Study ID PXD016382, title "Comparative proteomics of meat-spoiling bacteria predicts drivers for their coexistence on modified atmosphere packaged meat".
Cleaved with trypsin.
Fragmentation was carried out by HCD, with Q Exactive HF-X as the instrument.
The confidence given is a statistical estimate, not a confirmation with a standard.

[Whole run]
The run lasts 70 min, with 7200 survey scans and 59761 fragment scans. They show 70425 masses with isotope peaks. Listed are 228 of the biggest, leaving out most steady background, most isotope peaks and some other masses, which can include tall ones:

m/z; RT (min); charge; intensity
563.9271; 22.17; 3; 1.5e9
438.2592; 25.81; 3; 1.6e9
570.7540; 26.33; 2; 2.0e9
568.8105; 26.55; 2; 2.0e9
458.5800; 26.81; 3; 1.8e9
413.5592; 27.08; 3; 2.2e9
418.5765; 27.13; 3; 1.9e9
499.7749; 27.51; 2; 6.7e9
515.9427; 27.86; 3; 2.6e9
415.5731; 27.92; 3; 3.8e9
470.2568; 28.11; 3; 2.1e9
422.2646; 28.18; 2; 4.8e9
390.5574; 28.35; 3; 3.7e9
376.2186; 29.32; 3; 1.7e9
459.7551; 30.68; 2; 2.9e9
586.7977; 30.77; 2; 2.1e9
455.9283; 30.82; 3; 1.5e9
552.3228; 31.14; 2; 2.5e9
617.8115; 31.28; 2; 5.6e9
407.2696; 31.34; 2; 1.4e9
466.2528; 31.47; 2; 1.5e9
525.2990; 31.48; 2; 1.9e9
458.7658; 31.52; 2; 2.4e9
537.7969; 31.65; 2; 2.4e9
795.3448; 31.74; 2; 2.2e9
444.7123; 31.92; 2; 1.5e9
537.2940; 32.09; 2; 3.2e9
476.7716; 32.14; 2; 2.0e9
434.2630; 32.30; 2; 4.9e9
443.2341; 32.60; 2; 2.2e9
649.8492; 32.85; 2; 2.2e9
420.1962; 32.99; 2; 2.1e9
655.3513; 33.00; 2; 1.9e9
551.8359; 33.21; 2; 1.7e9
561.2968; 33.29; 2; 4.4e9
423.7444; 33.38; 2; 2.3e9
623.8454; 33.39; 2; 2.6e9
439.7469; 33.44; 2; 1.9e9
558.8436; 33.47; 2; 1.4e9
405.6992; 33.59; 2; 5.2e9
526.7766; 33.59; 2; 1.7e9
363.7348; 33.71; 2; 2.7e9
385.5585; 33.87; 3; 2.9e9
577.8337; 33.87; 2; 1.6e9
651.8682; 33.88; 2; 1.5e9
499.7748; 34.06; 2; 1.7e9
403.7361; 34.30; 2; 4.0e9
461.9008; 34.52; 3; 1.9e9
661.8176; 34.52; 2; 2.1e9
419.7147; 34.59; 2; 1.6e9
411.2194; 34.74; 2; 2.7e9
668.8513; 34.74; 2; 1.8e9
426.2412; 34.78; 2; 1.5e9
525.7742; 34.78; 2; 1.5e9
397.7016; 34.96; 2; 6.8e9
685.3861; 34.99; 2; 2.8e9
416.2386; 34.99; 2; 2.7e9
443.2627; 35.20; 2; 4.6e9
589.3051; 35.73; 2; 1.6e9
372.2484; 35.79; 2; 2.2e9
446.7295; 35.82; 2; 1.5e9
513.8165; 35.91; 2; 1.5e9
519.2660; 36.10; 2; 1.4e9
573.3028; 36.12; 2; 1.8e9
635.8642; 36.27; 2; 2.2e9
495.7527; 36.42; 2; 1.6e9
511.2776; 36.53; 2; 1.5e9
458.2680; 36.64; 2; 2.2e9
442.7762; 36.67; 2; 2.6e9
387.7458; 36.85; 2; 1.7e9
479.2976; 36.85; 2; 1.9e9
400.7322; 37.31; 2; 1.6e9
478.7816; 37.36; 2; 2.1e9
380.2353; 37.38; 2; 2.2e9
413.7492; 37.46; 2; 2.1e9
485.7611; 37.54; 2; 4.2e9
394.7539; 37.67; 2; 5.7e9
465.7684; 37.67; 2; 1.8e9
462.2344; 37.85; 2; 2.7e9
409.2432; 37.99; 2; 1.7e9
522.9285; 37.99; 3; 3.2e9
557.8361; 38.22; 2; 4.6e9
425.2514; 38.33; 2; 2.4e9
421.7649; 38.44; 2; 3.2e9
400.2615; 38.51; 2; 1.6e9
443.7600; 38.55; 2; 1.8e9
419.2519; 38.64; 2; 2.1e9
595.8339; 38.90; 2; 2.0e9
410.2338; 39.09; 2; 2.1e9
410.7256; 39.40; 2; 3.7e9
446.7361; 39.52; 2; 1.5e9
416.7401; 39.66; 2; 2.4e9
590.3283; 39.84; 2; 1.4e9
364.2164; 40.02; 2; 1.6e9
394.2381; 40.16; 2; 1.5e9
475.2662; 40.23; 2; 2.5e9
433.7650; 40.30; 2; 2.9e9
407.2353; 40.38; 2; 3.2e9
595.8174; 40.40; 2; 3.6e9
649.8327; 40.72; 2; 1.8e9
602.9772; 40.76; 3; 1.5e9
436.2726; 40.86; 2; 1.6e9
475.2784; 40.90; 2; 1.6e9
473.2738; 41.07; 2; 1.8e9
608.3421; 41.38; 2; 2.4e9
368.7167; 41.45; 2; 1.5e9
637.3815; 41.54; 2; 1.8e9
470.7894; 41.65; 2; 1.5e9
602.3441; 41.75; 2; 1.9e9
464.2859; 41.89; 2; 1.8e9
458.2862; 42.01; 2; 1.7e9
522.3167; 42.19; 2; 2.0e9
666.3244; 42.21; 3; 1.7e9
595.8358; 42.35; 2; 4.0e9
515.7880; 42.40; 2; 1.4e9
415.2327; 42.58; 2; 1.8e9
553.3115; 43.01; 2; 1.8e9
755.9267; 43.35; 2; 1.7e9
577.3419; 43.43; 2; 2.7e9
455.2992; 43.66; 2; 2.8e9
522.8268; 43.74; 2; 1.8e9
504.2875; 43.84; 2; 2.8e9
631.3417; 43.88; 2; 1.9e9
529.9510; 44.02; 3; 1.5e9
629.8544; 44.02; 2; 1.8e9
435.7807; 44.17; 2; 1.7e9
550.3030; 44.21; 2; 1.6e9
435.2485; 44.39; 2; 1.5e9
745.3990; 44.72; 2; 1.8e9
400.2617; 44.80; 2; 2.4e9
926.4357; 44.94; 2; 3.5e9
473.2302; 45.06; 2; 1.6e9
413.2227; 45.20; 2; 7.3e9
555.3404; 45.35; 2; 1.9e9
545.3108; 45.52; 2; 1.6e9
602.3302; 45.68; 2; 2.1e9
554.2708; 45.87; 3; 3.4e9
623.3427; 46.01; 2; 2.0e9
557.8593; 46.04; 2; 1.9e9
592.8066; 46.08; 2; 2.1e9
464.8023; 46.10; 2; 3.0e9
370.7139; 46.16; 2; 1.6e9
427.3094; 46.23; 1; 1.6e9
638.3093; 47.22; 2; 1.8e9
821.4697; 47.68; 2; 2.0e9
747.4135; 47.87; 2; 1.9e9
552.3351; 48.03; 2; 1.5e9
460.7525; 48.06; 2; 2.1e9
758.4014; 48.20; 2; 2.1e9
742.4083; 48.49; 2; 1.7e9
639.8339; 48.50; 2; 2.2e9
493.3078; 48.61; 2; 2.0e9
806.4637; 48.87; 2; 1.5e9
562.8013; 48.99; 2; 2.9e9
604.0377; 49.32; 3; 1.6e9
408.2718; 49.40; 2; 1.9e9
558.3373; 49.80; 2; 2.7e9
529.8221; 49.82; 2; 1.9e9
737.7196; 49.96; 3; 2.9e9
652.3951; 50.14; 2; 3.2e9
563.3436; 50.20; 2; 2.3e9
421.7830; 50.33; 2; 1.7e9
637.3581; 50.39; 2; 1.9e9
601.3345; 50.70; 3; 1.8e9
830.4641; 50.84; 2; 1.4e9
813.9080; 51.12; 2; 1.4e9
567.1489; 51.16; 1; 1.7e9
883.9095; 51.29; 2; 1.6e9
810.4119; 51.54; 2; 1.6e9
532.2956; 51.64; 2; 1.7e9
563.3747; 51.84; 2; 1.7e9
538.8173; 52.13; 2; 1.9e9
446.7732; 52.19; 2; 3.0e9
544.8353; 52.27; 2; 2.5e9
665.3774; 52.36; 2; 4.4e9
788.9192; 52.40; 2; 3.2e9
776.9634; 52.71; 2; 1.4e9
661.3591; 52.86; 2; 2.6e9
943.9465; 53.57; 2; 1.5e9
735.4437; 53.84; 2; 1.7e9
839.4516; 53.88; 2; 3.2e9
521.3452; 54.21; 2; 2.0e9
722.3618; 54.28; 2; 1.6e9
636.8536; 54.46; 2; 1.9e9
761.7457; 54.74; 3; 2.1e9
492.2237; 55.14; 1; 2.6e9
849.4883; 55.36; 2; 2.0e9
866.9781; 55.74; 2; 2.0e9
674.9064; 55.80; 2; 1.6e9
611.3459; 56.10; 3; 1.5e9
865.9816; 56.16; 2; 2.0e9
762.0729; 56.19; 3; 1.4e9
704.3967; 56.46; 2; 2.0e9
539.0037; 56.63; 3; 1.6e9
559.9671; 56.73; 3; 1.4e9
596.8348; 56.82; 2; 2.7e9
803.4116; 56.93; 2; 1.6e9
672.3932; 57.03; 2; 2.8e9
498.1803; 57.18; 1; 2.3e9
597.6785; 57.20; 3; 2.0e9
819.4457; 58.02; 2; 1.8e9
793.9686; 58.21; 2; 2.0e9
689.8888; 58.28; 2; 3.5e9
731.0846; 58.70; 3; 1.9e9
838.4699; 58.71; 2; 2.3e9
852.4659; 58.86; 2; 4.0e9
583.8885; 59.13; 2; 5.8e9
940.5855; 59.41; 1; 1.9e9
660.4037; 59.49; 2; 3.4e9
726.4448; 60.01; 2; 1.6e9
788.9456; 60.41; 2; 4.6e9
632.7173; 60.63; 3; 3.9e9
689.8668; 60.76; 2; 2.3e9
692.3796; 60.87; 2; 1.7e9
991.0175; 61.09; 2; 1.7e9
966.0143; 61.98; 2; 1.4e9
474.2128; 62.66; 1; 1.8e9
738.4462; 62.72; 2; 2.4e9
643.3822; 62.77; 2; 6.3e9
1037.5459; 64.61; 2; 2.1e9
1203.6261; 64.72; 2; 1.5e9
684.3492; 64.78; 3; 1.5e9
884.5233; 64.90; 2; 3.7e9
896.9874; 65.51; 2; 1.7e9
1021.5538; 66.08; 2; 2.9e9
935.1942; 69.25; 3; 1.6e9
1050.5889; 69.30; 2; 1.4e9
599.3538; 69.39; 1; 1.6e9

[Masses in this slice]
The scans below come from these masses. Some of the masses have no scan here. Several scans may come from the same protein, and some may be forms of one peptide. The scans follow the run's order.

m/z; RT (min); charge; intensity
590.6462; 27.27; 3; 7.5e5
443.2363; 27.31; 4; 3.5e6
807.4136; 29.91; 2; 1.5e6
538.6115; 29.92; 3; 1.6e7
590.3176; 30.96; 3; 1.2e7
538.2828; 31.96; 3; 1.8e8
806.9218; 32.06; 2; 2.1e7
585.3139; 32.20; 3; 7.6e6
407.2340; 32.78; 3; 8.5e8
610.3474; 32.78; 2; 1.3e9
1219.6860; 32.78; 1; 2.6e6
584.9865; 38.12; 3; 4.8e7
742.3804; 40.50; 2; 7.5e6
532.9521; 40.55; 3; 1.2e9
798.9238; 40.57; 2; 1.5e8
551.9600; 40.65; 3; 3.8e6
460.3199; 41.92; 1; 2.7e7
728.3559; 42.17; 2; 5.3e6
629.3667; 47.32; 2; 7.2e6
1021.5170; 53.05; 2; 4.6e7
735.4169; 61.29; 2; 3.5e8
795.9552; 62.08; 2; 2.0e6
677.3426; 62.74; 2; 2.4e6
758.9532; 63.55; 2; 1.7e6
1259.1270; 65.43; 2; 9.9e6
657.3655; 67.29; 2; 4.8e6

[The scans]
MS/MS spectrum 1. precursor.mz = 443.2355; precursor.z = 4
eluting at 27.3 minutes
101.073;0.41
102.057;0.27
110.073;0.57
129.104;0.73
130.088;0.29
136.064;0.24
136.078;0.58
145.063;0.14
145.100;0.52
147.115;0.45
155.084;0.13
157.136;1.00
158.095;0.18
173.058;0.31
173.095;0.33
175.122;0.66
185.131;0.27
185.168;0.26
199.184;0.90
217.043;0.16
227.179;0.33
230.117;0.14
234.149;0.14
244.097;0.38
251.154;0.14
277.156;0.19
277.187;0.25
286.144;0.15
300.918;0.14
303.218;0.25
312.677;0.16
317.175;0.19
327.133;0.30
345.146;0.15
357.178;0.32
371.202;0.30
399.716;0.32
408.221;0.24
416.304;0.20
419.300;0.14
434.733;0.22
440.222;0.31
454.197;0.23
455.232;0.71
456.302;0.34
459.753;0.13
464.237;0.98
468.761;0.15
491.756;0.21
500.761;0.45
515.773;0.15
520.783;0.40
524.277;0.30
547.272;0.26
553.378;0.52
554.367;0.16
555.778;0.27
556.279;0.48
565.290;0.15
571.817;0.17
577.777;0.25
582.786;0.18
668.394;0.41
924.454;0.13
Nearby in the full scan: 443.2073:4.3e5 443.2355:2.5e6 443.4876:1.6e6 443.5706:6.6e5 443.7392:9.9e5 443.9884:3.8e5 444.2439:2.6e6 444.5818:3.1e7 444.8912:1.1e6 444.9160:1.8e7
Likeliest peptide: IIDGATAQNAM(+15.99)N(+0.98)HIKR
Reliability: very strong, 98%
Next best: none
Source protein: Dihydrolipoamide acetyltransferase component of pyruvate dehydrogenase complex (pdhC, A0A2X0S2Z0)
Fragment matches: [(101.073, "immonium Q"), (110.073, "immonium H"), (158.095, "y1-NH3"), (175.122, "y1"), (199.184, "a2"), (227.179, "b2"), (230.117, "internal GAT"), (244.097, "internal DGA"), (277.187, "y4++"), (286.144, "internal IDG"), (303.218, "y2"), (345.146, "internal DGAT"), (408.221, "y6++"), (416.304, "y3"), (468.761, "y8-CH4SO++"), (500.761, "y8++"), (556.279, "y9-NH3++"), (668.394, "y5")]

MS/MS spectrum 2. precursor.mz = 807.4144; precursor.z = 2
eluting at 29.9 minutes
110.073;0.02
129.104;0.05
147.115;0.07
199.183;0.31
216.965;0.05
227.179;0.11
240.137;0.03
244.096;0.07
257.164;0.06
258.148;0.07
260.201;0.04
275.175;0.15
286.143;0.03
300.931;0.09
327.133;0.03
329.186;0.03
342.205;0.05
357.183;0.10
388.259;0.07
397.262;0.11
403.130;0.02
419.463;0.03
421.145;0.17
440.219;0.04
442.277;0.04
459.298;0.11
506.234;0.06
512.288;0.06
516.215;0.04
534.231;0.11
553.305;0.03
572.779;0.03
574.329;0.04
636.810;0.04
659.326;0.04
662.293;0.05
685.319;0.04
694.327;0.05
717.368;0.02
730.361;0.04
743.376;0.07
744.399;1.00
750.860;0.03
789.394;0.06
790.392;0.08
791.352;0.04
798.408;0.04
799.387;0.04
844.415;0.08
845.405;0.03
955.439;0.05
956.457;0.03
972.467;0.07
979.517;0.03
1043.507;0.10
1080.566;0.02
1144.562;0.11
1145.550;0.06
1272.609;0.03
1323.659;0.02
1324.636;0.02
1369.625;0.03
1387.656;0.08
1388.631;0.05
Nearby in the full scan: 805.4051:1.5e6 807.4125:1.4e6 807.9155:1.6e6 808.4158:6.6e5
Relative to scan 1, this peptide measures about 156.10 Da lighter. Shared peaks include that scan's b2. Shifted by that mass: that scan's y2 to 147.115 (y1 here), y3 to 260.201 (y2 here), y5 to 512.288 (y4 here).
Likeliest peptide: IIDGATAQNAM(+15.99)N(+0.98)HIK
Reliability: very strong, 99%
Next best: none
Source protein: Dihydrolipoamide acetyltransferase component of pyruvate dehydrogenase complex (pdhC, A0A2X0S2Z0)
Fragment matches: [(110.073, "immonium H"), (129.104, "y1-H2O"), (147.115, "y1"), (199.183, "a2"), (227.179, "b2"), (244.096, "internal DGA"), (260.201, "y2"), (286.143, "internal IDG"), (342.205, "b3"), (357.183, "internal IDGA"), (397.262, "y3"), (512.288, "y4"), (553.305, "b6-H2O"), (572.779, "y10++"), (636.810, "y12++"), (659.326, "y5"), (685.319, "y13-H2O++"), (694.327, "y13++"), (730.361, "y6"), (750.860, "y14++"), (798.408, "p-H2O++"), (844.415, "y7"), (955.439, "y8-NH3"), (972.467, "y8"), (1043.507, "y9"), (1144.562, "y10"), (1272.609, "y12"), (1369.625, "y13-H2O"), (1387.656, "y13")]

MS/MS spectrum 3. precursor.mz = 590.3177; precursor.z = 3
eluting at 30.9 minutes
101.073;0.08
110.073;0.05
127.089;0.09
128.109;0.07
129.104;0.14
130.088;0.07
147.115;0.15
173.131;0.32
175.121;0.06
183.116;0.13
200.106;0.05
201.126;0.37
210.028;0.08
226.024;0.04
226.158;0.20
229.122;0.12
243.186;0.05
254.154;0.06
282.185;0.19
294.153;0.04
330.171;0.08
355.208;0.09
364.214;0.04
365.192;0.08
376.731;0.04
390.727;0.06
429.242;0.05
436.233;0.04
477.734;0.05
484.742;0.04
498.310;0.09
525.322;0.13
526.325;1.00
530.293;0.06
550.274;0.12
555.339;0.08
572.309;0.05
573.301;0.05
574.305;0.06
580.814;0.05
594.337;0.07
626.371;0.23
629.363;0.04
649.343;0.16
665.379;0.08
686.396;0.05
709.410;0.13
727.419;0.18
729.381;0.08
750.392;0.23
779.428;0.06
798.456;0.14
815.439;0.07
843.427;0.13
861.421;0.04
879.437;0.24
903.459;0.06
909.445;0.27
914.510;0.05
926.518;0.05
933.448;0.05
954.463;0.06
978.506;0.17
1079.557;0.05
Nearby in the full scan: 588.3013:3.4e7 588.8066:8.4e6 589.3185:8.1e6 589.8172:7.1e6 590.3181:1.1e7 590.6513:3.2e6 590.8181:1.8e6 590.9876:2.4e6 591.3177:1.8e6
Likeliest peptide: RIIDGATAQNAM(+15.99)NHIK
Reliability: strong, 85%
Next best: none
Source protein: Dihydrolipoamide acetyltransferase component of pyruvate dehydrogenase complex (pdhC, A0A2X0S2Z0)
Fragment matches: [(101.073, "immonium Q"), (110.073, "immonium H"), (127.089, "b2-NH3++"), (129.104, "y1-H2O"), (130.088, "y1-NH3"), (147.115, "y1"), (355.208, "b7-H2O++"), (364.214, "b7++"), (365.192, "y6++"), (390.727, "b8-H2O++"), (477.734, "y8-NH3++"), (498.310, "b4"), (626.371, "b6"), (665.379, "y6-CH4SO"), (709.410, "b7-H2O"), (727.419, "b7"), (729.381, "y6"), (779.428, "y7-CH4SO"), (798.456, "b8"), (843.427, "y7"), (926.518, "b9"), (954.463, "y8-NH3")]

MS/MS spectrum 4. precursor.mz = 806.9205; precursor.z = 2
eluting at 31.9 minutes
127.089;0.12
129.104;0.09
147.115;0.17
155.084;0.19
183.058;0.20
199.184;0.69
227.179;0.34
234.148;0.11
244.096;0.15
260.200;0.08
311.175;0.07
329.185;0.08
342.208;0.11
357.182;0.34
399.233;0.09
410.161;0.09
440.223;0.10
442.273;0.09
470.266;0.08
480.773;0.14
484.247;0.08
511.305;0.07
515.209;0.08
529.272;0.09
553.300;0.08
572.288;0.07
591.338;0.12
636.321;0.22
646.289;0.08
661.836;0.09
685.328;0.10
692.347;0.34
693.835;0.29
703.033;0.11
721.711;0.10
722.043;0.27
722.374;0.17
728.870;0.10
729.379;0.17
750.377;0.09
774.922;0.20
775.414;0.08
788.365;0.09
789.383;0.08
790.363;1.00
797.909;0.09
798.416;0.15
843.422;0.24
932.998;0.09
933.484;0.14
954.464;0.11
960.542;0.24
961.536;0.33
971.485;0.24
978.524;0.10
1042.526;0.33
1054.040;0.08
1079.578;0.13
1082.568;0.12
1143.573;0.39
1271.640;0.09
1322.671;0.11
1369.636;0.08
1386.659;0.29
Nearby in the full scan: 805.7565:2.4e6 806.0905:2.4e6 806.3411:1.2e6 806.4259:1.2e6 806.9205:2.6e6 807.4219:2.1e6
Relative to scan 2, the neutral mass is about 0.99 Da lighter. Shared peaks include that scan's b2, b3, y1 and y2. Moved by the same mass: that scan's y4 to 511.305, y6 to 729.379, y7 to 843.422, y8 to 971.485, y9 to 1042.526.
Likeliest peptide: IIDGATAQNAM(+15.99)NHIK
Reliability: very strong, 99%
Next best: none
Source protein: Dihydrolipoamide acetyltransferase component of pyruvate dehydrogenase complex (pdhC, A0A2X0S2Z0)
Fragment matches: [(129.104, "y1-H2O"), (147.115, "y1"), (199.184, "a2"), (227.179, "b2"), (244.096, "internal DGA"), (260.200, "y2"), (342.208, "b3"), (357.182, "internal IDGA"), (399.233, "b4"), (442.273, "a5"), (470.266, "b5"), (511.305, "y4"), (553.300, "b6-H2O"), (572.288, "y10++"), (636.321, "y12++"), (661.836, "y13-CH4SO++"), (685.328, "y13-NH3++"), (693.835, "y13++"), (729.379, "y6"), (750.377, "y14++"), (774.922, "p-CH4SO++"), (797.909, "p-H2O++"), (798.416, "p-NH3++"), (843.422, "y7"), (954.464, "y8-NH3"), (971.485, "y8"), (978.524, "y9-CH4SO"), (1042.526, "y9"), (1079.578, "y10-CH4SO"), (1143.573, "y10"), (1271.640, "y12"), (1369.636, "y13-NH3"), (1386.659, "y13")]

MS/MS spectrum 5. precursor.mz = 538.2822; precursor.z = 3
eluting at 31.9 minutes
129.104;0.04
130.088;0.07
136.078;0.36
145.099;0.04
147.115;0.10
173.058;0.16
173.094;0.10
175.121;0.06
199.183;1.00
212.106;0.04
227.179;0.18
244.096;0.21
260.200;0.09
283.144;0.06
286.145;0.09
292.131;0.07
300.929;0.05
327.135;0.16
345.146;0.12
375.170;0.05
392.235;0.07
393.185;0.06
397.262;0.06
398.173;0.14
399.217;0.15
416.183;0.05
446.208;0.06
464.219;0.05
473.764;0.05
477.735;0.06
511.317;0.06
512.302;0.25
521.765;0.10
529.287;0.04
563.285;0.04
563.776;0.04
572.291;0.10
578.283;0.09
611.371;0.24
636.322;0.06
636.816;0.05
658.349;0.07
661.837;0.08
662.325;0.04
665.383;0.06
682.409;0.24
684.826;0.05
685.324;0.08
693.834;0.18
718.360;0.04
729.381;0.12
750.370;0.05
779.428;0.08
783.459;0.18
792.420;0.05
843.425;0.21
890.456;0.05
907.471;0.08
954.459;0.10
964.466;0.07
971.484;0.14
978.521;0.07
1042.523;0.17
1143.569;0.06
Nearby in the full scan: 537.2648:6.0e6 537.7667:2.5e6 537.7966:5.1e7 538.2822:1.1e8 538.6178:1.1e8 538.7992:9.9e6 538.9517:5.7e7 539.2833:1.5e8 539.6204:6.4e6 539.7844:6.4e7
Same neutral mass as scan 4, in a different charge state and at about the same time. Shared peaks include scan 4's y7, y8, y9, y10, y10++, y12++, y13++ and y14++.
Likeliest peptide: IIDGATAQNAM(+15.99)NHIK
Reliability: very strong, 99%
Next best: none
Source protein: Dihydrolipoamide acetyltransferase component of pyruvate dehydrogenase complex (pdhC, A0A2X0S2Z0)
Fragment matches: [(129.104, "y1-H2O"), (130.088, "y1-NH3"), (145.099, "internal AT-CO"), (147.115, "y1"), (173.058, "internal DG"), (173.094, "internal AT"), (199.183, "a2"), (227.179, "b2"), (244.096, "internal DGA"), (260.200, "y2"), (286.145, "internal IDG"), (345.146, "internal DGAT"), (397.262, "y3"), (477.735, "y8-NH3++"), (521.765, "y9++"), (563.285, "y10-H2O++"), (563.776, "y10-NH3++"), (572.291, "y10++"), (636.322, "y12++"), (658.349, "y5"), (661.837, "y13-CH4SO++"), (665.383, "y6-CH4SO"), (684.826, "y13-H2O++"), (685.324, "y13-NH3++"), (693.834, "y13++"), (729.381, "y6"), (750.370, "y14++"), (779.428, "y7-CH4SO"), (843.425, "y7"), (954.459, "y8-NH3"), (971.484, "y8"), (978.521, "y9-CH4SO"), (1042.523, "y9"), (1143.569, "y10")]
Further peaks fit a co-eluting peptide: AGYTAVISHR, charge 2, m/z 537.80; its peaks: y1 175.121, b3 292.131, b4 393.185, y3 399.217, b5 464.219, y4 512.302, y5 611.371, y6 682.409, y7 783.459

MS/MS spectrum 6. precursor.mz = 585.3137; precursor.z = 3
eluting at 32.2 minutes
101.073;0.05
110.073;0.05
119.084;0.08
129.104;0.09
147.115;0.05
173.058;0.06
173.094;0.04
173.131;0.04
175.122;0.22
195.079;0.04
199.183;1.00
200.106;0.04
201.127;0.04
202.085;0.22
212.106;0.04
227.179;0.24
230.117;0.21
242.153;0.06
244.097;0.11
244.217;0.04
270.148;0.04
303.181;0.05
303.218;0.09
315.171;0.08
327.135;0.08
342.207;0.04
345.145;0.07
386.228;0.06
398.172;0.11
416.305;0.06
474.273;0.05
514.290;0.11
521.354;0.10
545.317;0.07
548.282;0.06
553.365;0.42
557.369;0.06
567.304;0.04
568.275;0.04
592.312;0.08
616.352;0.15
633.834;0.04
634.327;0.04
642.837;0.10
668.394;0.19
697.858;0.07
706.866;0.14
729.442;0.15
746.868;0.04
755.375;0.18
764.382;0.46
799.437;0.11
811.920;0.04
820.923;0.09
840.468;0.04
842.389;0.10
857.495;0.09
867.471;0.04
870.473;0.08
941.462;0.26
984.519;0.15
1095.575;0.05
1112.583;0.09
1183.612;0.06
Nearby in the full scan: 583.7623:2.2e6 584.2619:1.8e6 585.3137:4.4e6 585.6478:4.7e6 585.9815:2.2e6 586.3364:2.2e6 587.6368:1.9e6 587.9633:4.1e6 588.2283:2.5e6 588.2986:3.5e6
Compared with scan 1, this peptide measures about 15.99 Da lighter. The peaks in common include that scan's b2, y1, y2, y3 and y5.
Likeliest peptide: IIDGATAQNAMN(+0.98)HIKR
Reliability: very strong, 99%
Next best: none
Source protein: Dihydrolipoamide acetyltransferase component of pyruvate dehydrogenase complex (pdhC, A0A2X0S2Z0)
Fragment matches: [(101.073, "immonium Q"), (110.073, "immonium H"), (173.058, "internal DG"), (173.094, "internal AT"), (175.122, "y1"), (199.183, "a2"), (200.106, "internal AQ"), (212.106, "internal GAT-H2O"), (227.179, "b2"), (230.117, "internal GAT"), (244.097, "internal DGA"), (303.218, "y2"), (342.207, "b3"), (345.145, "internal DGAT"), (416.305, "y3"), (548.282, "y9-NH3++"), (553.365, "y4"), (592.312, "y10++"), (633.834, "y11-H2O++"), (634.327, "y11-NH3++"), (642.837, "y11++"), (668.394, "y5"), (697.858, "y13-H2O++"), (706.866, "y13++"), (755.375, "y14-H2O++"), (764.382, "y14++"), (799.437, "y6"), (811.920, "y15-H2O++"), (820.923, "y15++"), (870.473, "y7"), (984.519, "y8"), (1112.583, "y9"), (1183.612, "y10")]

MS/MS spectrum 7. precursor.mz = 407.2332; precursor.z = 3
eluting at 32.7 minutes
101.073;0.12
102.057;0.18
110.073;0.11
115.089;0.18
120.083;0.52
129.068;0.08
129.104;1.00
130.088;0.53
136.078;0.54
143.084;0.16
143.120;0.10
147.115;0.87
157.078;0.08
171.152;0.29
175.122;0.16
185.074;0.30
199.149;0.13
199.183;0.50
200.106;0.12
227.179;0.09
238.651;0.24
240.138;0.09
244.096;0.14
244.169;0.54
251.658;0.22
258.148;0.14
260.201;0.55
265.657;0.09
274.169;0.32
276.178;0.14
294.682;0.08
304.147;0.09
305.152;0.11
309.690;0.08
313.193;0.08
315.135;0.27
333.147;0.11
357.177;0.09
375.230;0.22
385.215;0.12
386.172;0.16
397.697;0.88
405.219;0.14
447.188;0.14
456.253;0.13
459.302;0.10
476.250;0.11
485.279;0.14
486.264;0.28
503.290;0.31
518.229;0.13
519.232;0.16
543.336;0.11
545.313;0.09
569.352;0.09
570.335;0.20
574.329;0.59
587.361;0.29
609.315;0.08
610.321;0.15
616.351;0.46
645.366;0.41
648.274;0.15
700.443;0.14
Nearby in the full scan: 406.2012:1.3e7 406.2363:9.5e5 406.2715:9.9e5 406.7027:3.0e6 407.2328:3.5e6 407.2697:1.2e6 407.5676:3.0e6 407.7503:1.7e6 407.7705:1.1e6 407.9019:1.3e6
Likeliest peptide: FKEVAAAQDIK
Reliability: very strong, 99%
Next best: none
Source protein: Dihydrolipoamide acetyltransferase component of pyruvate dehydrogenase complex (pdhC, A0A2X0S2Z0)
Fragment matches: [(101.073, "immonium Q"), (102.057, "immonium E"), (120.083, "immonium F"), (129.104, "y1-H2O"), (130.088, "y1-NH3"), (147.115, "y1"), (260.201, "y2"), (276.178, "b2"), (313.193, "internal VAAA"), (315.135, "internal AQD"), (375.230, "y3"), (386.172, "internal AAQD"), (405.219, "b3"), (485.279, "y4-H2O"), (486.264, "y4-NH3"), (503.290, "y4"), (574.329, "y5"), (645.366, "y6")]

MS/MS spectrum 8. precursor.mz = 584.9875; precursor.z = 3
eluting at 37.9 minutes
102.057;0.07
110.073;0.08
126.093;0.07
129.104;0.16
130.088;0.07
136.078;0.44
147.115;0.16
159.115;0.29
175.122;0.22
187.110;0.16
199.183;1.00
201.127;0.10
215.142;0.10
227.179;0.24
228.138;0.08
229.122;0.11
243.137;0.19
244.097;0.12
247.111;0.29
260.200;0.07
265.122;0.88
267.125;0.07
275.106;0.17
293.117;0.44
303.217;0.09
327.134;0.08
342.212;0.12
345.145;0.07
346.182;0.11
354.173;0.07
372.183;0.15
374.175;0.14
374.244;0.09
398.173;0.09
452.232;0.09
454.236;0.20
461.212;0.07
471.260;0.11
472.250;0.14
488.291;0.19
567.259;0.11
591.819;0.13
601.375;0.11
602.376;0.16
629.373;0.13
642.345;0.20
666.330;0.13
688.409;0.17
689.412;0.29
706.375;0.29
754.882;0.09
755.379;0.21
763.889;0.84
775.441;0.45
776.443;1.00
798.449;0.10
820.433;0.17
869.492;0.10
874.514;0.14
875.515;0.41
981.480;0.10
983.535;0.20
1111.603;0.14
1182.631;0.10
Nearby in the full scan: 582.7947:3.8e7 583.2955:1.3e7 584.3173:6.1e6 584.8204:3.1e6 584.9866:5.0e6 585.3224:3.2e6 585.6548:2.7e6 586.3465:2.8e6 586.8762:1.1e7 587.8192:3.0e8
Compared with scan 6, the neutral mass is about 0.98 Da lighter. The peaks in common include scan 6's b2, y1 and y2. Moved by the same mass: that scan's y6 to 798.449, y7 to 869.492, y8 to 983.535, y9 to 1111.603, y10 to 1182.631.
Likeliest peptide: IIDGATAQNAMNHIKR
Reliability: very strong, 99%
Next best: none
Source protein: Dihydrolipoamide acetyltransferase component of pyruvate dehydrogenase complex (pdhC, A0A2X0S2Z0)
Fragment matches: [(110.073, "immonium H"), (175.122, "y1"), (199.183, "a2"), (227.179, "b2"), (244.097, "internal DGA"), (303.217, "y2"), (345.145, "internal DGAT"), (591.819, "y10++"), (706.375, "y13++"), (754.882, "y14-H2O++"), (755.379, "y14-NH3++"), (763.889, "y14++"), (798.449, "y6"), (820.433, "y15++"), (869.492, "y7"), (983.535, "y8"), (1111.603, "y9"), (1182.631, "y10")]
Further peaks fit a co-eluting peptide: EYVSSINNIK, charge 2, m/z 583.82; its peaks: y1 147.115, y2 260.200, b2 293.117, y3 374.244, y4 488.291, y5 601.375, y6 688.409, y7 775.441, y8 874.514

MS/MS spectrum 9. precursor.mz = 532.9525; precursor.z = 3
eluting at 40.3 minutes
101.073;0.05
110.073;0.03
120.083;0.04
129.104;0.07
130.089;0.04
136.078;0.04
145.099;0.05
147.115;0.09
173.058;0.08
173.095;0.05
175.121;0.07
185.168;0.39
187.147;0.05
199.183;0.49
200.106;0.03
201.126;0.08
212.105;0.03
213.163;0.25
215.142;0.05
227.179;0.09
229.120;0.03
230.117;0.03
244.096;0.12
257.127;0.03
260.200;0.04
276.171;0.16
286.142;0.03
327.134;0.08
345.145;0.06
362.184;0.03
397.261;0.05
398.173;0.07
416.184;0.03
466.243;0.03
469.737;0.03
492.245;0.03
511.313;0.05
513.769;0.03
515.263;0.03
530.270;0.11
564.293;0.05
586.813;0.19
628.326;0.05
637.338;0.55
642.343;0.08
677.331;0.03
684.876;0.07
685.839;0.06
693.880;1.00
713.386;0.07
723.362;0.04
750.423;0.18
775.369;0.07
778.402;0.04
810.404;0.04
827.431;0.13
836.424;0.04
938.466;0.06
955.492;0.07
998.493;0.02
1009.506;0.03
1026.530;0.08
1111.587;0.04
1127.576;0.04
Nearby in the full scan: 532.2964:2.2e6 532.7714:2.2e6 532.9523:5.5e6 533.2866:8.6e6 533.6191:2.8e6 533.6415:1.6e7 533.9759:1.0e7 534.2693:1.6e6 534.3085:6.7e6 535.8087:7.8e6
Against scan 5, the neutral mass is about 15.99 Da lighter. The peaks in common include that scan's b2, y1, y2 and y3. Shifted by that mass, divided by the ion's charge: that scan's y6 to 713.386, y7 to 827.431, y9 to 1026.530, y9++ to 513.769, y10 to 1127.576.
Likeliest peptide: IIDGATAQNAMNHIK
Reliability: very strong, 99%
Next best: none
Source protein: Dihydrolipoamide acetyltransferase component of pyruvate dehydrogenase complex (pdhC, A0A2X0S2Z0)
Fragment matches: [(101.073, "immonium Q"), (110.073, "immonium H"), (129.104, "y1-H2O"), (130.089, "y1-NH3"), (147.115, "y1"), (199.183, "a2"), (212.105, "internal GAT-H2O"), (227.179, "b2"), (230.117, "internal GAT"), (244.096, "internal DGA"), (260.200, "y2"), (286.142, "internal IDG"), (345.145, "internal DGAT"), (397.261, "y3"), (469.737, "y8-NH3++"), (513.769, "y9++"), (564.293, "y10++"), (628.326, "y12++"), (685.839, "y13++"), (713.386, "y6"), (810.404, "y7-NH3"), (827.431, "y7"), (938.466, "b10-NH3"), (955.492, "b10"), (1009.506, "y9-NH3"), (1026.530, "y9"), (1127.576, "y10")]

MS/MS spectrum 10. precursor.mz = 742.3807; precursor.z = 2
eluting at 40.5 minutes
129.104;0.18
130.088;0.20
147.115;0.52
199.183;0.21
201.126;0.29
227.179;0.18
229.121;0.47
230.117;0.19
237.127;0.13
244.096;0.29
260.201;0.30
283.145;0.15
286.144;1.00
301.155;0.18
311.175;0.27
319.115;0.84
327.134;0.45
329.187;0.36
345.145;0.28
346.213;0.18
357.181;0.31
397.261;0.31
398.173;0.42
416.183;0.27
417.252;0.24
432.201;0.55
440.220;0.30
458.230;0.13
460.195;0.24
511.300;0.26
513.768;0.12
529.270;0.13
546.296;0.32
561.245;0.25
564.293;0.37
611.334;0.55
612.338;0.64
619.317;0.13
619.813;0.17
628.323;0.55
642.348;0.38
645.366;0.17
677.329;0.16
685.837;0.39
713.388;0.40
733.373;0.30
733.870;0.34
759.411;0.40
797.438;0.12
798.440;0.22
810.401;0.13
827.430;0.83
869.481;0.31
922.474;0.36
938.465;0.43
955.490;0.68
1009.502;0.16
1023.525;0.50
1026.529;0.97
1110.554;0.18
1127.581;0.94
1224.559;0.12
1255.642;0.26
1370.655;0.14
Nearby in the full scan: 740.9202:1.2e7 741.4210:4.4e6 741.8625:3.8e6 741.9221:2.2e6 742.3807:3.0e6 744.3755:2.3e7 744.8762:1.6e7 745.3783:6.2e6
Against scan 9, this peptide measures about 113.09 Da lighter. The peaks in common include scan 9's y6, y7, y9, y9++, y10, y10++, y12++ and y13++.
Likeliest peptide: IDGATAQNAMNHIK
Reliability: very strong, 99%
Next best: none
Source protein: Dihydrolipoamide acetyltransferase component of pyruvate dehydrogenase complex (pdhC, A0A2X0S2Z0)
Fragment matches: [(129.104, "y1-H2O"), (130.088, "y1-NH3"), (147.115, "y1"), (201.126, "a2"), (229.121, "b2"), (230.117, "internal GAT"), (244.096, "internal DGA"), (260.201, "y2"), (283.145, "internal TAQ-H2O"), (286.144, "b3"), (301.155, "internal TAQ"), (329.187, "a4"), (345.145, "internal DGAT"), (357.181, "b4"), (397.261, "y3"), (440.220, "b5-H2O"), (458.230, "b5"), (511.300, "y4"), (513.768, "y9++"), (529.270, "b6"), (564.293, "y10++"), (619.317, "y12-H2O++"), (619.813, "y12-NH3++"), (628.323, "y12++"), (642.348, "y5"), (677.329, "y13-NH3++"), (685.837, "y13++"), (713.388, "y6"), (733.373, "p-H2O++"), (733.870, "p-NH3++"), (810.401, "y7-NH3"), (827.430, "y7"), (938.465, "y8-NH3"), (955.490, "y8"), (1009.502, "y9-NH3"), (1026.529, "y9"), (1110.554, "y10-NH3"), (1127.581, "y10"), (1224.559, "b12"), (1255.642, "y12"), (1370.655, "y13")]

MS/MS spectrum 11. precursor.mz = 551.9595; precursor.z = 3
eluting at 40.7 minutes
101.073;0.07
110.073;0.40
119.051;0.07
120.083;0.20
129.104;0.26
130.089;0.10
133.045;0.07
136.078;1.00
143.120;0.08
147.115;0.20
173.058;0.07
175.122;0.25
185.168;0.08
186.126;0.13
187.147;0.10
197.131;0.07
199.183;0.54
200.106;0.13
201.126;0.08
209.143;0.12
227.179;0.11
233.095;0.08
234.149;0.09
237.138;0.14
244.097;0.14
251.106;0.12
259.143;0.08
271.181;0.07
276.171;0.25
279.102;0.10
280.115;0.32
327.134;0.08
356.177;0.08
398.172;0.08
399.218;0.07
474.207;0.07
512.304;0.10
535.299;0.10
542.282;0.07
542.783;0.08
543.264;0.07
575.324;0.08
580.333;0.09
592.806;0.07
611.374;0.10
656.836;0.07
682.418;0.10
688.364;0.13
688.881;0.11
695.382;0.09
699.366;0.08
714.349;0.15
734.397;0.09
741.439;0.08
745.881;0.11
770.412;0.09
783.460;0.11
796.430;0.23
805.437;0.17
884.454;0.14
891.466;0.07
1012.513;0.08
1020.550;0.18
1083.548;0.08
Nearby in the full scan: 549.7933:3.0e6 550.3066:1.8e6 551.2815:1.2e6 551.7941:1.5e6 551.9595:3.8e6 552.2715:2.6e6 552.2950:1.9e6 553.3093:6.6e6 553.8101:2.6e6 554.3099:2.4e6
Compared with scan 9, this peptide measures about 57.02 Da heavier. Shared peaks include scan 9's b2 and y1. Moved by the same mass, divided by the ion's charge: scan 9's y9 to 1083.548, y9++ to 542.282, y10++ to 592.806, y12++ to 656.836, y13++ to 714.349.
Likeliest peptide: IIDGATAQNAMNH(+57.02)IK
Reliability: moderate, 65%
Next best: IIDGATAQNAM(+57.02)NHIK, very weak, 5%
The site of the modification is ambiguous.
Source protein: Dihydrolipoamide acetyltransferase component of pyruvate dehydrogenase complex (pdhC, A0A2X0S2Z0), if the peptide is right
Fragment matches, assuming the first: [(101.073, "immonium Q"), (110.073, "immonium H"), (129.104, "y1-H2O"), (130.089, "y1-NH3"), (147.115, "y1"), (199.183, "a2"), (227.179, "b2"), (244.097, "internal DGA"), (542.282, "y9++"), (542.783, "y9++ M+1"), (592.806, "y10++"), (656.836, "y12++"), (699.366, "y5"), (714.349, "y13++"), (745.881, "b14-NH3++"), (770.412, "b8"), (884.454, "b9"), (1012.513, "y8"), (1083.548, "y9")]

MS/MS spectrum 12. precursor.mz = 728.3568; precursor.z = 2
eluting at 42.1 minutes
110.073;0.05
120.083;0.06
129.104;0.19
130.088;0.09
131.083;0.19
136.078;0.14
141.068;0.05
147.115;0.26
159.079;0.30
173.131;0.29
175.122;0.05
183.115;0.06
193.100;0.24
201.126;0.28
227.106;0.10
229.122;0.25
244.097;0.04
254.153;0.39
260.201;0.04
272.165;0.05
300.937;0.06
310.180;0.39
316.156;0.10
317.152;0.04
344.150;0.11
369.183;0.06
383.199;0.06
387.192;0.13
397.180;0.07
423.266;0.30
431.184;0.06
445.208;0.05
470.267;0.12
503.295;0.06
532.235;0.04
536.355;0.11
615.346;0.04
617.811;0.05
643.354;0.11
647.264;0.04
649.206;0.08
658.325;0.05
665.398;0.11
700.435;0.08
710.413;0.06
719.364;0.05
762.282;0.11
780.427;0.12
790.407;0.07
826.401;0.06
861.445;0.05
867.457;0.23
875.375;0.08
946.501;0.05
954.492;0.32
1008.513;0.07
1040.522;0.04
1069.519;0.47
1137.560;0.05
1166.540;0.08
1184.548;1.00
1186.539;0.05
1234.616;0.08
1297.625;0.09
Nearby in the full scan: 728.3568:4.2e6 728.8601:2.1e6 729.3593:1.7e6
Likeliest peptide: ASIDDSSDEIIYK
Reliability: very strong, 99%
Next best: none
Source protein: Dihydrolipoamide acetyltransferase component of pyruvate dehydrogenase complex (pdhC, A0A2X0S2Z0)
Fragment matches: [(129.104, "y1-H2O"), (130.088, "y1-NH3"), (131.083, "a2"), (136.078, "immonium Y"), (141.068, "b2-H2O"), (147.115, "y1"), (159.079, "b2"), (173.131, "internal SI-CO"), (183.115, "internal SI-H2O"), (201.126, "internal SI"), (229.122, "internal ID"), (254.153, "b3-H2O"), (272.165, "b3"), (310.180, "y2"), (316.156, "internal SID"), (344.150, "internal IDD"), (369.183, "b4-H2O"), (387.192, "b4"), (423.266, "y3"), (431.184, "internal SIDD"), (536.355, "y4"), (665.398, "y5"), (780.427, "y6"), (867.457, "y7"), (954.492, "y8"), (1069.519, "y9"), (1166.540, "y10-H2O"), (1184.548, "y10"), (1297.625, "y11")]

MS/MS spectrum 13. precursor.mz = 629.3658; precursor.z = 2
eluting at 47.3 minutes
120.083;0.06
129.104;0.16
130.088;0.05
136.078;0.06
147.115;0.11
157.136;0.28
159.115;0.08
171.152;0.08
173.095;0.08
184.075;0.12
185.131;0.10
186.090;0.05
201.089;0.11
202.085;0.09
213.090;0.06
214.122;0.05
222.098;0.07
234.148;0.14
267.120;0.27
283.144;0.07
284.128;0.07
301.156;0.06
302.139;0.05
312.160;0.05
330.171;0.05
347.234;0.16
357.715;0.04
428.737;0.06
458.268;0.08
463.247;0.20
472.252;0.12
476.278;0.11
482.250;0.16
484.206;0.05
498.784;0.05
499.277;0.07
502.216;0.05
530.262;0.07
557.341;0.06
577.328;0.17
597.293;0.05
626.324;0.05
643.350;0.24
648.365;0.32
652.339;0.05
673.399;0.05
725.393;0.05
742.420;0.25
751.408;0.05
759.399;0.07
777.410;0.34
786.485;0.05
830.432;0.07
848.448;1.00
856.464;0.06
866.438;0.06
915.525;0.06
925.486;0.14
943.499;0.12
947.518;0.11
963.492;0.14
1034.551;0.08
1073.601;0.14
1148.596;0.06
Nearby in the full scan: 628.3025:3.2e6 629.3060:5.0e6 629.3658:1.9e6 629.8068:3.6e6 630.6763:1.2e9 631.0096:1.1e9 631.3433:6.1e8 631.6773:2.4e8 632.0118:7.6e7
Likeliest peptide: AISAEINELAVK
Reliability: strong, 85%
Next best: none
Source protein: Dihydrolipoamide acetyltransferase component of pyruvate dehydrogenase complex (pdhC, A0A2X0S2Z0)
Fragment matches: [(129.104, "y1-H2O"), (130.088, "y1-NH3"), (147.115, "y1"), (157.136, "a2"), (185.131, "b2"), (458.268, "y8++"), (472.252, "b5"), (673.399, "y6"), (786.485, "y7"), (915.525, "y8"), (1073.601, "y10")]

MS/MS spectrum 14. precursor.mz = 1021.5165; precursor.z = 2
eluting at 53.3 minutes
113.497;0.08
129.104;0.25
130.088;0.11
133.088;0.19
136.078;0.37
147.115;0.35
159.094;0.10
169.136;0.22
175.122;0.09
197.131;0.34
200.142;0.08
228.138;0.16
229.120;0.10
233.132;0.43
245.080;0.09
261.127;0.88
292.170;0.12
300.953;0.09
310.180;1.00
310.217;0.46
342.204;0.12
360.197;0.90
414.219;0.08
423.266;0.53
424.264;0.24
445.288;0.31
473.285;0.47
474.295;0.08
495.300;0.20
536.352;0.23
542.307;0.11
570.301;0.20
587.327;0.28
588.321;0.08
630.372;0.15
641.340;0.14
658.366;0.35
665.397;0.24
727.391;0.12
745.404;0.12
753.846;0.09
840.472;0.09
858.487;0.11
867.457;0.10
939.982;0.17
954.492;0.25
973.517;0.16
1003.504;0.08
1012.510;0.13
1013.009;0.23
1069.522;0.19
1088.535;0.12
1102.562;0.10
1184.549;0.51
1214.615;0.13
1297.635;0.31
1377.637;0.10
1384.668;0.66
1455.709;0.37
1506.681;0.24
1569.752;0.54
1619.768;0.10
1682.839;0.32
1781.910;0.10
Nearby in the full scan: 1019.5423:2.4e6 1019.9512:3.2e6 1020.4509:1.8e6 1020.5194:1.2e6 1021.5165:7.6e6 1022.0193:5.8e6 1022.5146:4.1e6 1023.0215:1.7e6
Compared with scan 12, the neutral mass is about 586.32 Da heavier. Recurring here: that scan's y3, y4, y5, y7, y8, y9, y10 and y11. Moved by the same mass: scan 12's b2 to 745.404 (b7 here), b3 to 858.487 (b8 here), b4 to 973.517 (b9 here).
Likeliest peptide: YPVLNASIDDSSDEIIYK
Reliability: very strong, 99%
Next best: none
Source protein: Dihydrolipoamide acetyltransferase component of pyruvate dehydrogenase complex (pdhC, A0A2X0S2Z0)
Fragment matches: [(129.104, "y1-H2O"), (130.088, "y1-NH3"), (136.078, "immonium Y"), (147.115, "y1"), (169.136, "internal PV-CO"), (197.131, "internal PV"), (200.142, "internal LN-CO"), (228.138, "internal LN"), (229.120, "internal ID"), (233.132, "a2"), (245.080, "internal DE"), (261.127, "b2"), (292.170, "y2-H2O"), (310.180, "y2"), (310.217, "internal PVL"), (360.197, "b3"), (423.266, "y3"), (424.264, "internal PVLN"), (445.288, "a4"), (473.285, "b4"), (495.300, "internal PVLNA"), (536.352, "y4"), (570.301, "b5-NH3"), (587.327, "b5"), (630.372, "a6"), (641.340, "b6-NH3"), (658.366, "b6"), (665.397, "y5"), (727.391, "b7-H2O"), (745.404, "b7"), (840.472, "b8-H2O"), (858.487, "b8"), (867.457, "y7"), (939.982, "y17++"), (954.492, "y8"), (973.517, "b9"), (1012.510, "p-H2O++"), (1013.009, "p-NH3++"), (1069.522, "y9"), (1088.535, "b10"), (1184.549, "y10"), (1297.635, "y11"), (1377.637, "b13"), (1384.668, "y12"), (1455.709, "y13"), (1506.681, "b14"), (1569.752, "y14"), (1619.768, "b15"), (1682.839, "y15"), (1781.910, "y16")]

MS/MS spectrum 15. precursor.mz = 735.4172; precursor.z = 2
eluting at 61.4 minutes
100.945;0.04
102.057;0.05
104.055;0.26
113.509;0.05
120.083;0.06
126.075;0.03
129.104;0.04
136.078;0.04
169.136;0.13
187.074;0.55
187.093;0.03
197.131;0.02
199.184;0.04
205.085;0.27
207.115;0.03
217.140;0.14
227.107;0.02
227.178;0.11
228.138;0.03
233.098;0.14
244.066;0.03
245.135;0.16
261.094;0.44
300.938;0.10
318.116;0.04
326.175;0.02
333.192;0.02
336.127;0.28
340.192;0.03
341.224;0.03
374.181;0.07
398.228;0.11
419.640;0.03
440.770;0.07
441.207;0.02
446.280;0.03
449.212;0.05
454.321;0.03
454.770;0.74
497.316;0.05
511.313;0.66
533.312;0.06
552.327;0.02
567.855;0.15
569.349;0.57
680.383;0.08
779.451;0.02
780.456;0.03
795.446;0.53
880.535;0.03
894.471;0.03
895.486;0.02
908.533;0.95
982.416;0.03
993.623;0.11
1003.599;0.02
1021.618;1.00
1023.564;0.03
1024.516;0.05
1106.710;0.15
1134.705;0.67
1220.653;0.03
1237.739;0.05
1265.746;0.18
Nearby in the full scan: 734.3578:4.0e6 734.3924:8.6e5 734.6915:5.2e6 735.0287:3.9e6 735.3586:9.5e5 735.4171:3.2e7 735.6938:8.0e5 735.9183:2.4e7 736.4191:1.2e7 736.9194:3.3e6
Likeliest peptide: RLLADPELLLMEG
Reliability: very strong, 99%
Next best: none
Source protein: Dihydrolipoamide acetyltransferase component of pyruvate dehydrogenase complex (pdhC, A0A2X0S2Z0)
Fragment matches: [(102.057, "immonium E"), (104.055, "immonium M"), (187.074, "y2-H2O"), (199.184, "internal LL-CO"), (205.085, "y2"), (217.140, "internal LM-CO"), (227.107, "internal PE"), (227.178, "internal LL"), (233.098, "internal ME-CO"), (245.135, "internal LM"), (261.094, "internal ME"), (318.116, "y3-H2O"), (336.127, "y3"), (340.192, "internal PEL"), (374.181, "internal LME"), (398.228, "b7++"), (449.212, "y4"), (454.321, "b4"), (454.770, "b8++"), (511.313, "b9++"), (552.327, "b5-NH3"), (567.855, "b10++"), (569.349, "b5"), (795.446, "b7"), (880.535, "a8"), (908.533, "b8"), (993.623, "a9"), (1003.599, "b9-H2O"), (1021.618, "b9"), (1106.710, "a10"), (1134.705, "b10"), (1265.746, "b11")]

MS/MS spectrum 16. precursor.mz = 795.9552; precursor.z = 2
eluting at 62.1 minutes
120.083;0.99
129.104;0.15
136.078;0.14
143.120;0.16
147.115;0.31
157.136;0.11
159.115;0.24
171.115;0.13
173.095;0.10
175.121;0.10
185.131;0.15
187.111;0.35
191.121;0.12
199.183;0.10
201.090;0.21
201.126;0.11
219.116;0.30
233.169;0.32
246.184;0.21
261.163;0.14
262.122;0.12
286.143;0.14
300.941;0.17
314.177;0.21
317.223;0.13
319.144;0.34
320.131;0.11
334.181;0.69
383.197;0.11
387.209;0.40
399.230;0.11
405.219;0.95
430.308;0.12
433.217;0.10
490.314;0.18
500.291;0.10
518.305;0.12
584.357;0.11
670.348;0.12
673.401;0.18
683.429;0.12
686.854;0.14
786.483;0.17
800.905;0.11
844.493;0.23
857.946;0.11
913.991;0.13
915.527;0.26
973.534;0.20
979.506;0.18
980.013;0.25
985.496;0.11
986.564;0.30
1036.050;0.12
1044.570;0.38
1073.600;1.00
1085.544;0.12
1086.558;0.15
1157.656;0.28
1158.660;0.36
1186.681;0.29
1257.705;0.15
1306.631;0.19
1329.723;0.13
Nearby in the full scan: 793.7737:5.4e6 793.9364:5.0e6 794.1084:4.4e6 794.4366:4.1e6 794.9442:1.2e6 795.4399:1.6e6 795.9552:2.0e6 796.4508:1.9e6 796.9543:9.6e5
Relative to scan 13, this peptide measures about 333.18 Da heavier. Shared peaks include that scan's y1, y6, y7, y8 and y10. Moved by the same mass: scan 13's b2 to 518.305 (b5 here).
Likeliest peptide: SVFAISAEINELAVK
Reliability: very strong, 99%
Next best: none
Source protein: Dihydrolipoamide acetyltransferase component of pyruvate dehydrogenase complex (pdhC, A0A2X0S2Z0)
Fragment matches: [(120.083, "immonium F"), (129.104, "y1-H2O"), (143.120, "internal AV-CO"), (147.115, "y1"), (157.136, "internal AI-CO"), (159.115, "a2"), (171.115, "internal AV"), (173.095, "internal AE-CO"), (185.131, "internal AI"), (187.111, "b2"), (191.121, "internal FA-CO"), (201.090, "internal AE"), (201.126, "internal IS"), (219.116, "internal FA"), (246.184, "y2"), (314.177, "internal AEI"), (317.223, "y3"), (334.181, "b3"), (387.209, "b4-H2O"), (405.219, "b4"), (430.308, "y4"), (500.291, "b5-H2O"), (518.305, "b5"), (673.401, "y6"), (786.483, "y7"), (915.527, "y8"), (986.564, "y9"), (1073.600, "y10"), (1186.681, "y11")]
Further peaks fit a co-eluting peptide: FNGILAEGAEVIEVK, charge 2, m/z 794.94; its peaks: b2 262.122, b3 319.144, y8 844.493, y9 973.534, y10 1044.570, y11 1157.656

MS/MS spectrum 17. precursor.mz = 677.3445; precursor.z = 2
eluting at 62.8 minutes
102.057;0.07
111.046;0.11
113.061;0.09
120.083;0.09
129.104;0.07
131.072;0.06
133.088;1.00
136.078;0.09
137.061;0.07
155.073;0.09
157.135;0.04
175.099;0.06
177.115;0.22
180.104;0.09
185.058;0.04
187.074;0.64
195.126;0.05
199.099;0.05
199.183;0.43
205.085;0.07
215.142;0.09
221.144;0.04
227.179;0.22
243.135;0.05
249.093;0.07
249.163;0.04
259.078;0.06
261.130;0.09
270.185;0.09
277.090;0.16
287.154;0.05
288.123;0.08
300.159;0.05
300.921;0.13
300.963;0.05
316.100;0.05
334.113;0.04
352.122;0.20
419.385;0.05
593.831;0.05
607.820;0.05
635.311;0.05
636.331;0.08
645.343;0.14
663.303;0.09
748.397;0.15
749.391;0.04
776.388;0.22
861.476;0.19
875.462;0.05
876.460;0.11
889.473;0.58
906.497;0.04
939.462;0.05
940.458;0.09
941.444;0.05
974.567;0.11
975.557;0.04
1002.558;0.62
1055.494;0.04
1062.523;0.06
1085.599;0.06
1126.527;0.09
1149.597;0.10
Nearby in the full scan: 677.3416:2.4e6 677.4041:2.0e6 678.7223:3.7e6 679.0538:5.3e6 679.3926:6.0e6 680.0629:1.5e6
Likeliest peptide: LLADPELLLM(+15.99)EG with an aluminium ion in place of three protons (+23.958 Da); the site is not settled
Reliability: strong, 90%
Next best: none
Source protein: Dihydrolipoamide acetyltransferase component of pyruvate dehydrogenase complex (pdhC, A0A2X0S2Z0)
Fragment matches: [(102.057, "immonium E"), (187.074, "y2-H2O"), (199.183, "a2"), (205.085, "y2"), (227.179, "b2"), (288.123, "y3-CH4SO"), (300.159, "internal LAD"), (334.113, "y3-H2O"), (352.122, "y3"), (635.311, "a6"), (645.343, "p-CH4SO++"), (663.303, "b6"), (748.397, "a7"), (776.388, "b7"), (861.476, "a8"), (889.473, "b8"), (941.444, "y8"), (974.567, "a9"), (1002.558, "b9"), (1085.599, "b10-CH4SO"), (1149.597, "b10")]

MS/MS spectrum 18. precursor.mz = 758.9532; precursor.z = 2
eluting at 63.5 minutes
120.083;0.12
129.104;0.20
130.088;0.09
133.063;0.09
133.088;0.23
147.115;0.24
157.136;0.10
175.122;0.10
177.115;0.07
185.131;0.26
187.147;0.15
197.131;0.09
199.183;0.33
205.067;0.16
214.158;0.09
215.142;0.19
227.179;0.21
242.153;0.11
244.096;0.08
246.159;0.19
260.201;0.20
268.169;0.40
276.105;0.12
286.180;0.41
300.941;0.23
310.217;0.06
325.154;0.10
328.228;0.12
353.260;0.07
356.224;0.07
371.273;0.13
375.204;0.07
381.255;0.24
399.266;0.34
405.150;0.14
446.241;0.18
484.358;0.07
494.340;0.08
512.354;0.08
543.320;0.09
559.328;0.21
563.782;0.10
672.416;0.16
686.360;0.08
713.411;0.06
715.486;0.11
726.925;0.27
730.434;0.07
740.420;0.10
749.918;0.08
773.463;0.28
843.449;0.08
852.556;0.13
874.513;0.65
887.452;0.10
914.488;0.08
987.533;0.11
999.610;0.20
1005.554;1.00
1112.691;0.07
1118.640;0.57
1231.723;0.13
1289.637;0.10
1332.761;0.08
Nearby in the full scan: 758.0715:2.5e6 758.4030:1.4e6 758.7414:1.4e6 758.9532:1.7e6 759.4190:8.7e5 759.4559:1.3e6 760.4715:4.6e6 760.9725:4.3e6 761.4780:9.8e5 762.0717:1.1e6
Likeliest peptide: IATLLMTTLIAEAR
Reliability: very strong, 99%
Next best: none
Source protein: N-acetyltransferase (BTBSAS_220023, A0A1D2L9X4)
Fragment matches: [(157.136, "a2"), (175.122, "y1"), (185.131, "b2"), (187.147, "internal TL-CO"), (197.131, "internal TL-H2O"), (199.183, "internal LL-CO"), (215.142, "internal TL"), (227.179, "internal LL"), (246.159, "y2"), (268.169, "b3-H2O"), (286.180, "b3"), (310.217, "internal TLL-H2O"), (328.228, "internal TLL"), (371.273, "a4"), (375.204, "y3"), (381.255, "b4-H2O"), (399.266, "b4"), (446.241, "y4"), (484.358, "a5"), (494.340, "b5-H2O"), (512.354, "b5"), (559.328, "y5"), (672.416, "y6"), (773.463, "y7"), (874.513, "y8"), (1005.554, "y9"), (1118.640, "y10"), (1231.723, "y11")]

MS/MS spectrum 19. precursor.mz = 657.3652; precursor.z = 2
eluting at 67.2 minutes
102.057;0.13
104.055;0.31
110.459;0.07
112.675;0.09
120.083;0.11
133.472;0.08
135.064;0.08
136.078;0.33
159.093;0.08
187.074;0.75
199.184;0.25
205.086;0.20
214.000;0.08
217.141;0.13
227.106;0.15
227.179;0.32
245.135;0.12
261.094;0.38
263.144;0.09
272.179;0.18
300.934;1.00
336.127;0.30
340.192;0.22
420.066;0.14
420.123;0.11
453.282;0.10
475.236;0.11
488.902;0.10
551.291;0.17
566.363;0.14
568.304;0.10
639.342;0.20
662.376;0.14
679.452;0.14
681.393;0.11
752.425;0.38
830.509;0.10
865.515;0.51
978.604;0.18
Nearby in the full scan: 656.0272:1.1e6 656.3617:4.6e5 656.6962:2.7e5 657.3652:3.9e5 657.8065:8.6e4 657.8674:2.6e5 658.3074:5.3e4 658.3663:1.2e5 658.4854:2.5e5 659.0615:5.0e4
Against scan 15, the neutral mass is about 156.10 Da lighter. Recurring here: that scan's y2 and y3. Moved by the same mass: scan 15's b7 to 639.342 (b6 here), b8 to 752.425 (b7 here), b9 to 865.515 (b8 here), b10 to 978.604 (b9 here).
Likeliest peptide: LLADPELLLMEG
Reliability: very strong, 99%
Next best: none
Source protein: Dihydrolipoamide acetyltransferase component of pyruvate dehydrogenase complex (pdhC, A0A2X0S2Z0)
Fragment matches: [(102.057, "immonium E"), (104.055, "immonium M"), (187.074, "y2-H2O"), (199.184, "a2"), (205.086, "y2"), (217.141, "internal LM-CO"), (227.106, "internal PE"), (227.179, "b2"), (245.135, "internal LM"), (261.094, "internal ME"), (336.127, "y3"), (340.192, "internal PEL"), (566.363, "internal PELLL"), (639.342, "b6"), (752.425, "b7"), (865.515, "b8"), (978.604, "b9")]

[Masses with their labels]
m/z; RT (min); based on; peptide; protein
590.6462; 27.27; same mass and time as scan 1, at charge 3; IIDGATAQNAM(+15.99)N(+0.98)HIKR; pdhC
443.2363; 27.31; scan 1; IIDGATAQNAM(+15.99)N(+0.98)HIKR; pdhC
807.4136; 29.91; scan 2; IIDGATAQNAM(+15.99)N(+0.98)HIK; pdhC
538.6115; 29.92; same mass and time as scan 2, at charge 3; IIDGATAQNAM(+15.99)N(+0.98)HIK; pdhC
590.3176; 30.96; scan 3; RIIDGATAQNAM(+15.99)NHIK; pdhC
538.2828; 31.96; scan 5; IIDGATAQNAM(+15.99)NHIK; pdhC
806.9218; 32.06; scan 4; IIDGATAQNAM(+15.99)NHIK; pdhC
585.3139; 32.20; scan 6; IIDGATAQNAMN(+0.98)HIKR; pdhC
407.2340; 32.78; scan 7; FKEVAAAQDIK; pdhC
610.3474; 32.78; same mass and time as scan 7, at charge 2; FKEVAAAQDIK; pdhC
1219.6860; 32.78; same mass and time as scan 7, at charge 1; FKEVAAAQDIK; pdhC
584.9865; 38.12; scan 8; IIDGATAQNAMNHIKR; pdhC
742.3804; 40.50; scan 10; IDGATAQNAMNHIK; pdhC
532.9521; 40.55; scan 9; IIDGATAQNAMNHIK; pdhC
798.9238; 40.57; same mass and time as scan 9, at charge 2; IIDGATAQNAMNHIK; pdhC
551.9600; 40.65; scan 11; IIDGATAQNAMNH(+57.02)IK (uncertain); pdhC, if the peptide is right
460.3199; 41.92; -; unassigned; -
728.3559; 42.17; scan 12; ASIDDSSDEIIYK; pdhC
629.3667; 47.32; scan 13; AISAEINELAVK; pdhC
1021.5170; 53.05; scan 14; YPVLNASIDDSSDEIIYK; pdhC
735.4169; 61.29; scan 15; RLLADPELLLMEG; pdhC
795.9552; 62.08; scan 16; SVFAISAEINELAVK; pdhC
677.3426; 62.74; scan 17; LLADPELLLM(+15.99)EG with an aluminium ion in place of three protons (+23.958 Da) (unlocalised); pdhC
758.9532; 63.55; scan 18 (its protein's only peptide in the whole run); IATLLMTTLIAEAR; N-acetyltransferase (A0A1D2L9X4) (rests on one peptide)
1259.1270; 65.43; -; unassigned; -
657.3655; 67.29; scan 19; LLADPELLLMEG; pdhC

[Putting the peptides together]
- Scans 1, 2, 3, 4, 5, 6, 7, 8, 9, 10, 12, 13, 14, 15, 16, 17 and 19: 11 peptides of Dihydrolipoamide acetyltransferase component of pyruvate dehydrogenase complex (pdhC, A0A2X0S2Z0). These scans cover residues 253-263, 281-298, 325-339 and 411-439 of its 439 residues. Scan 11 may belong here too.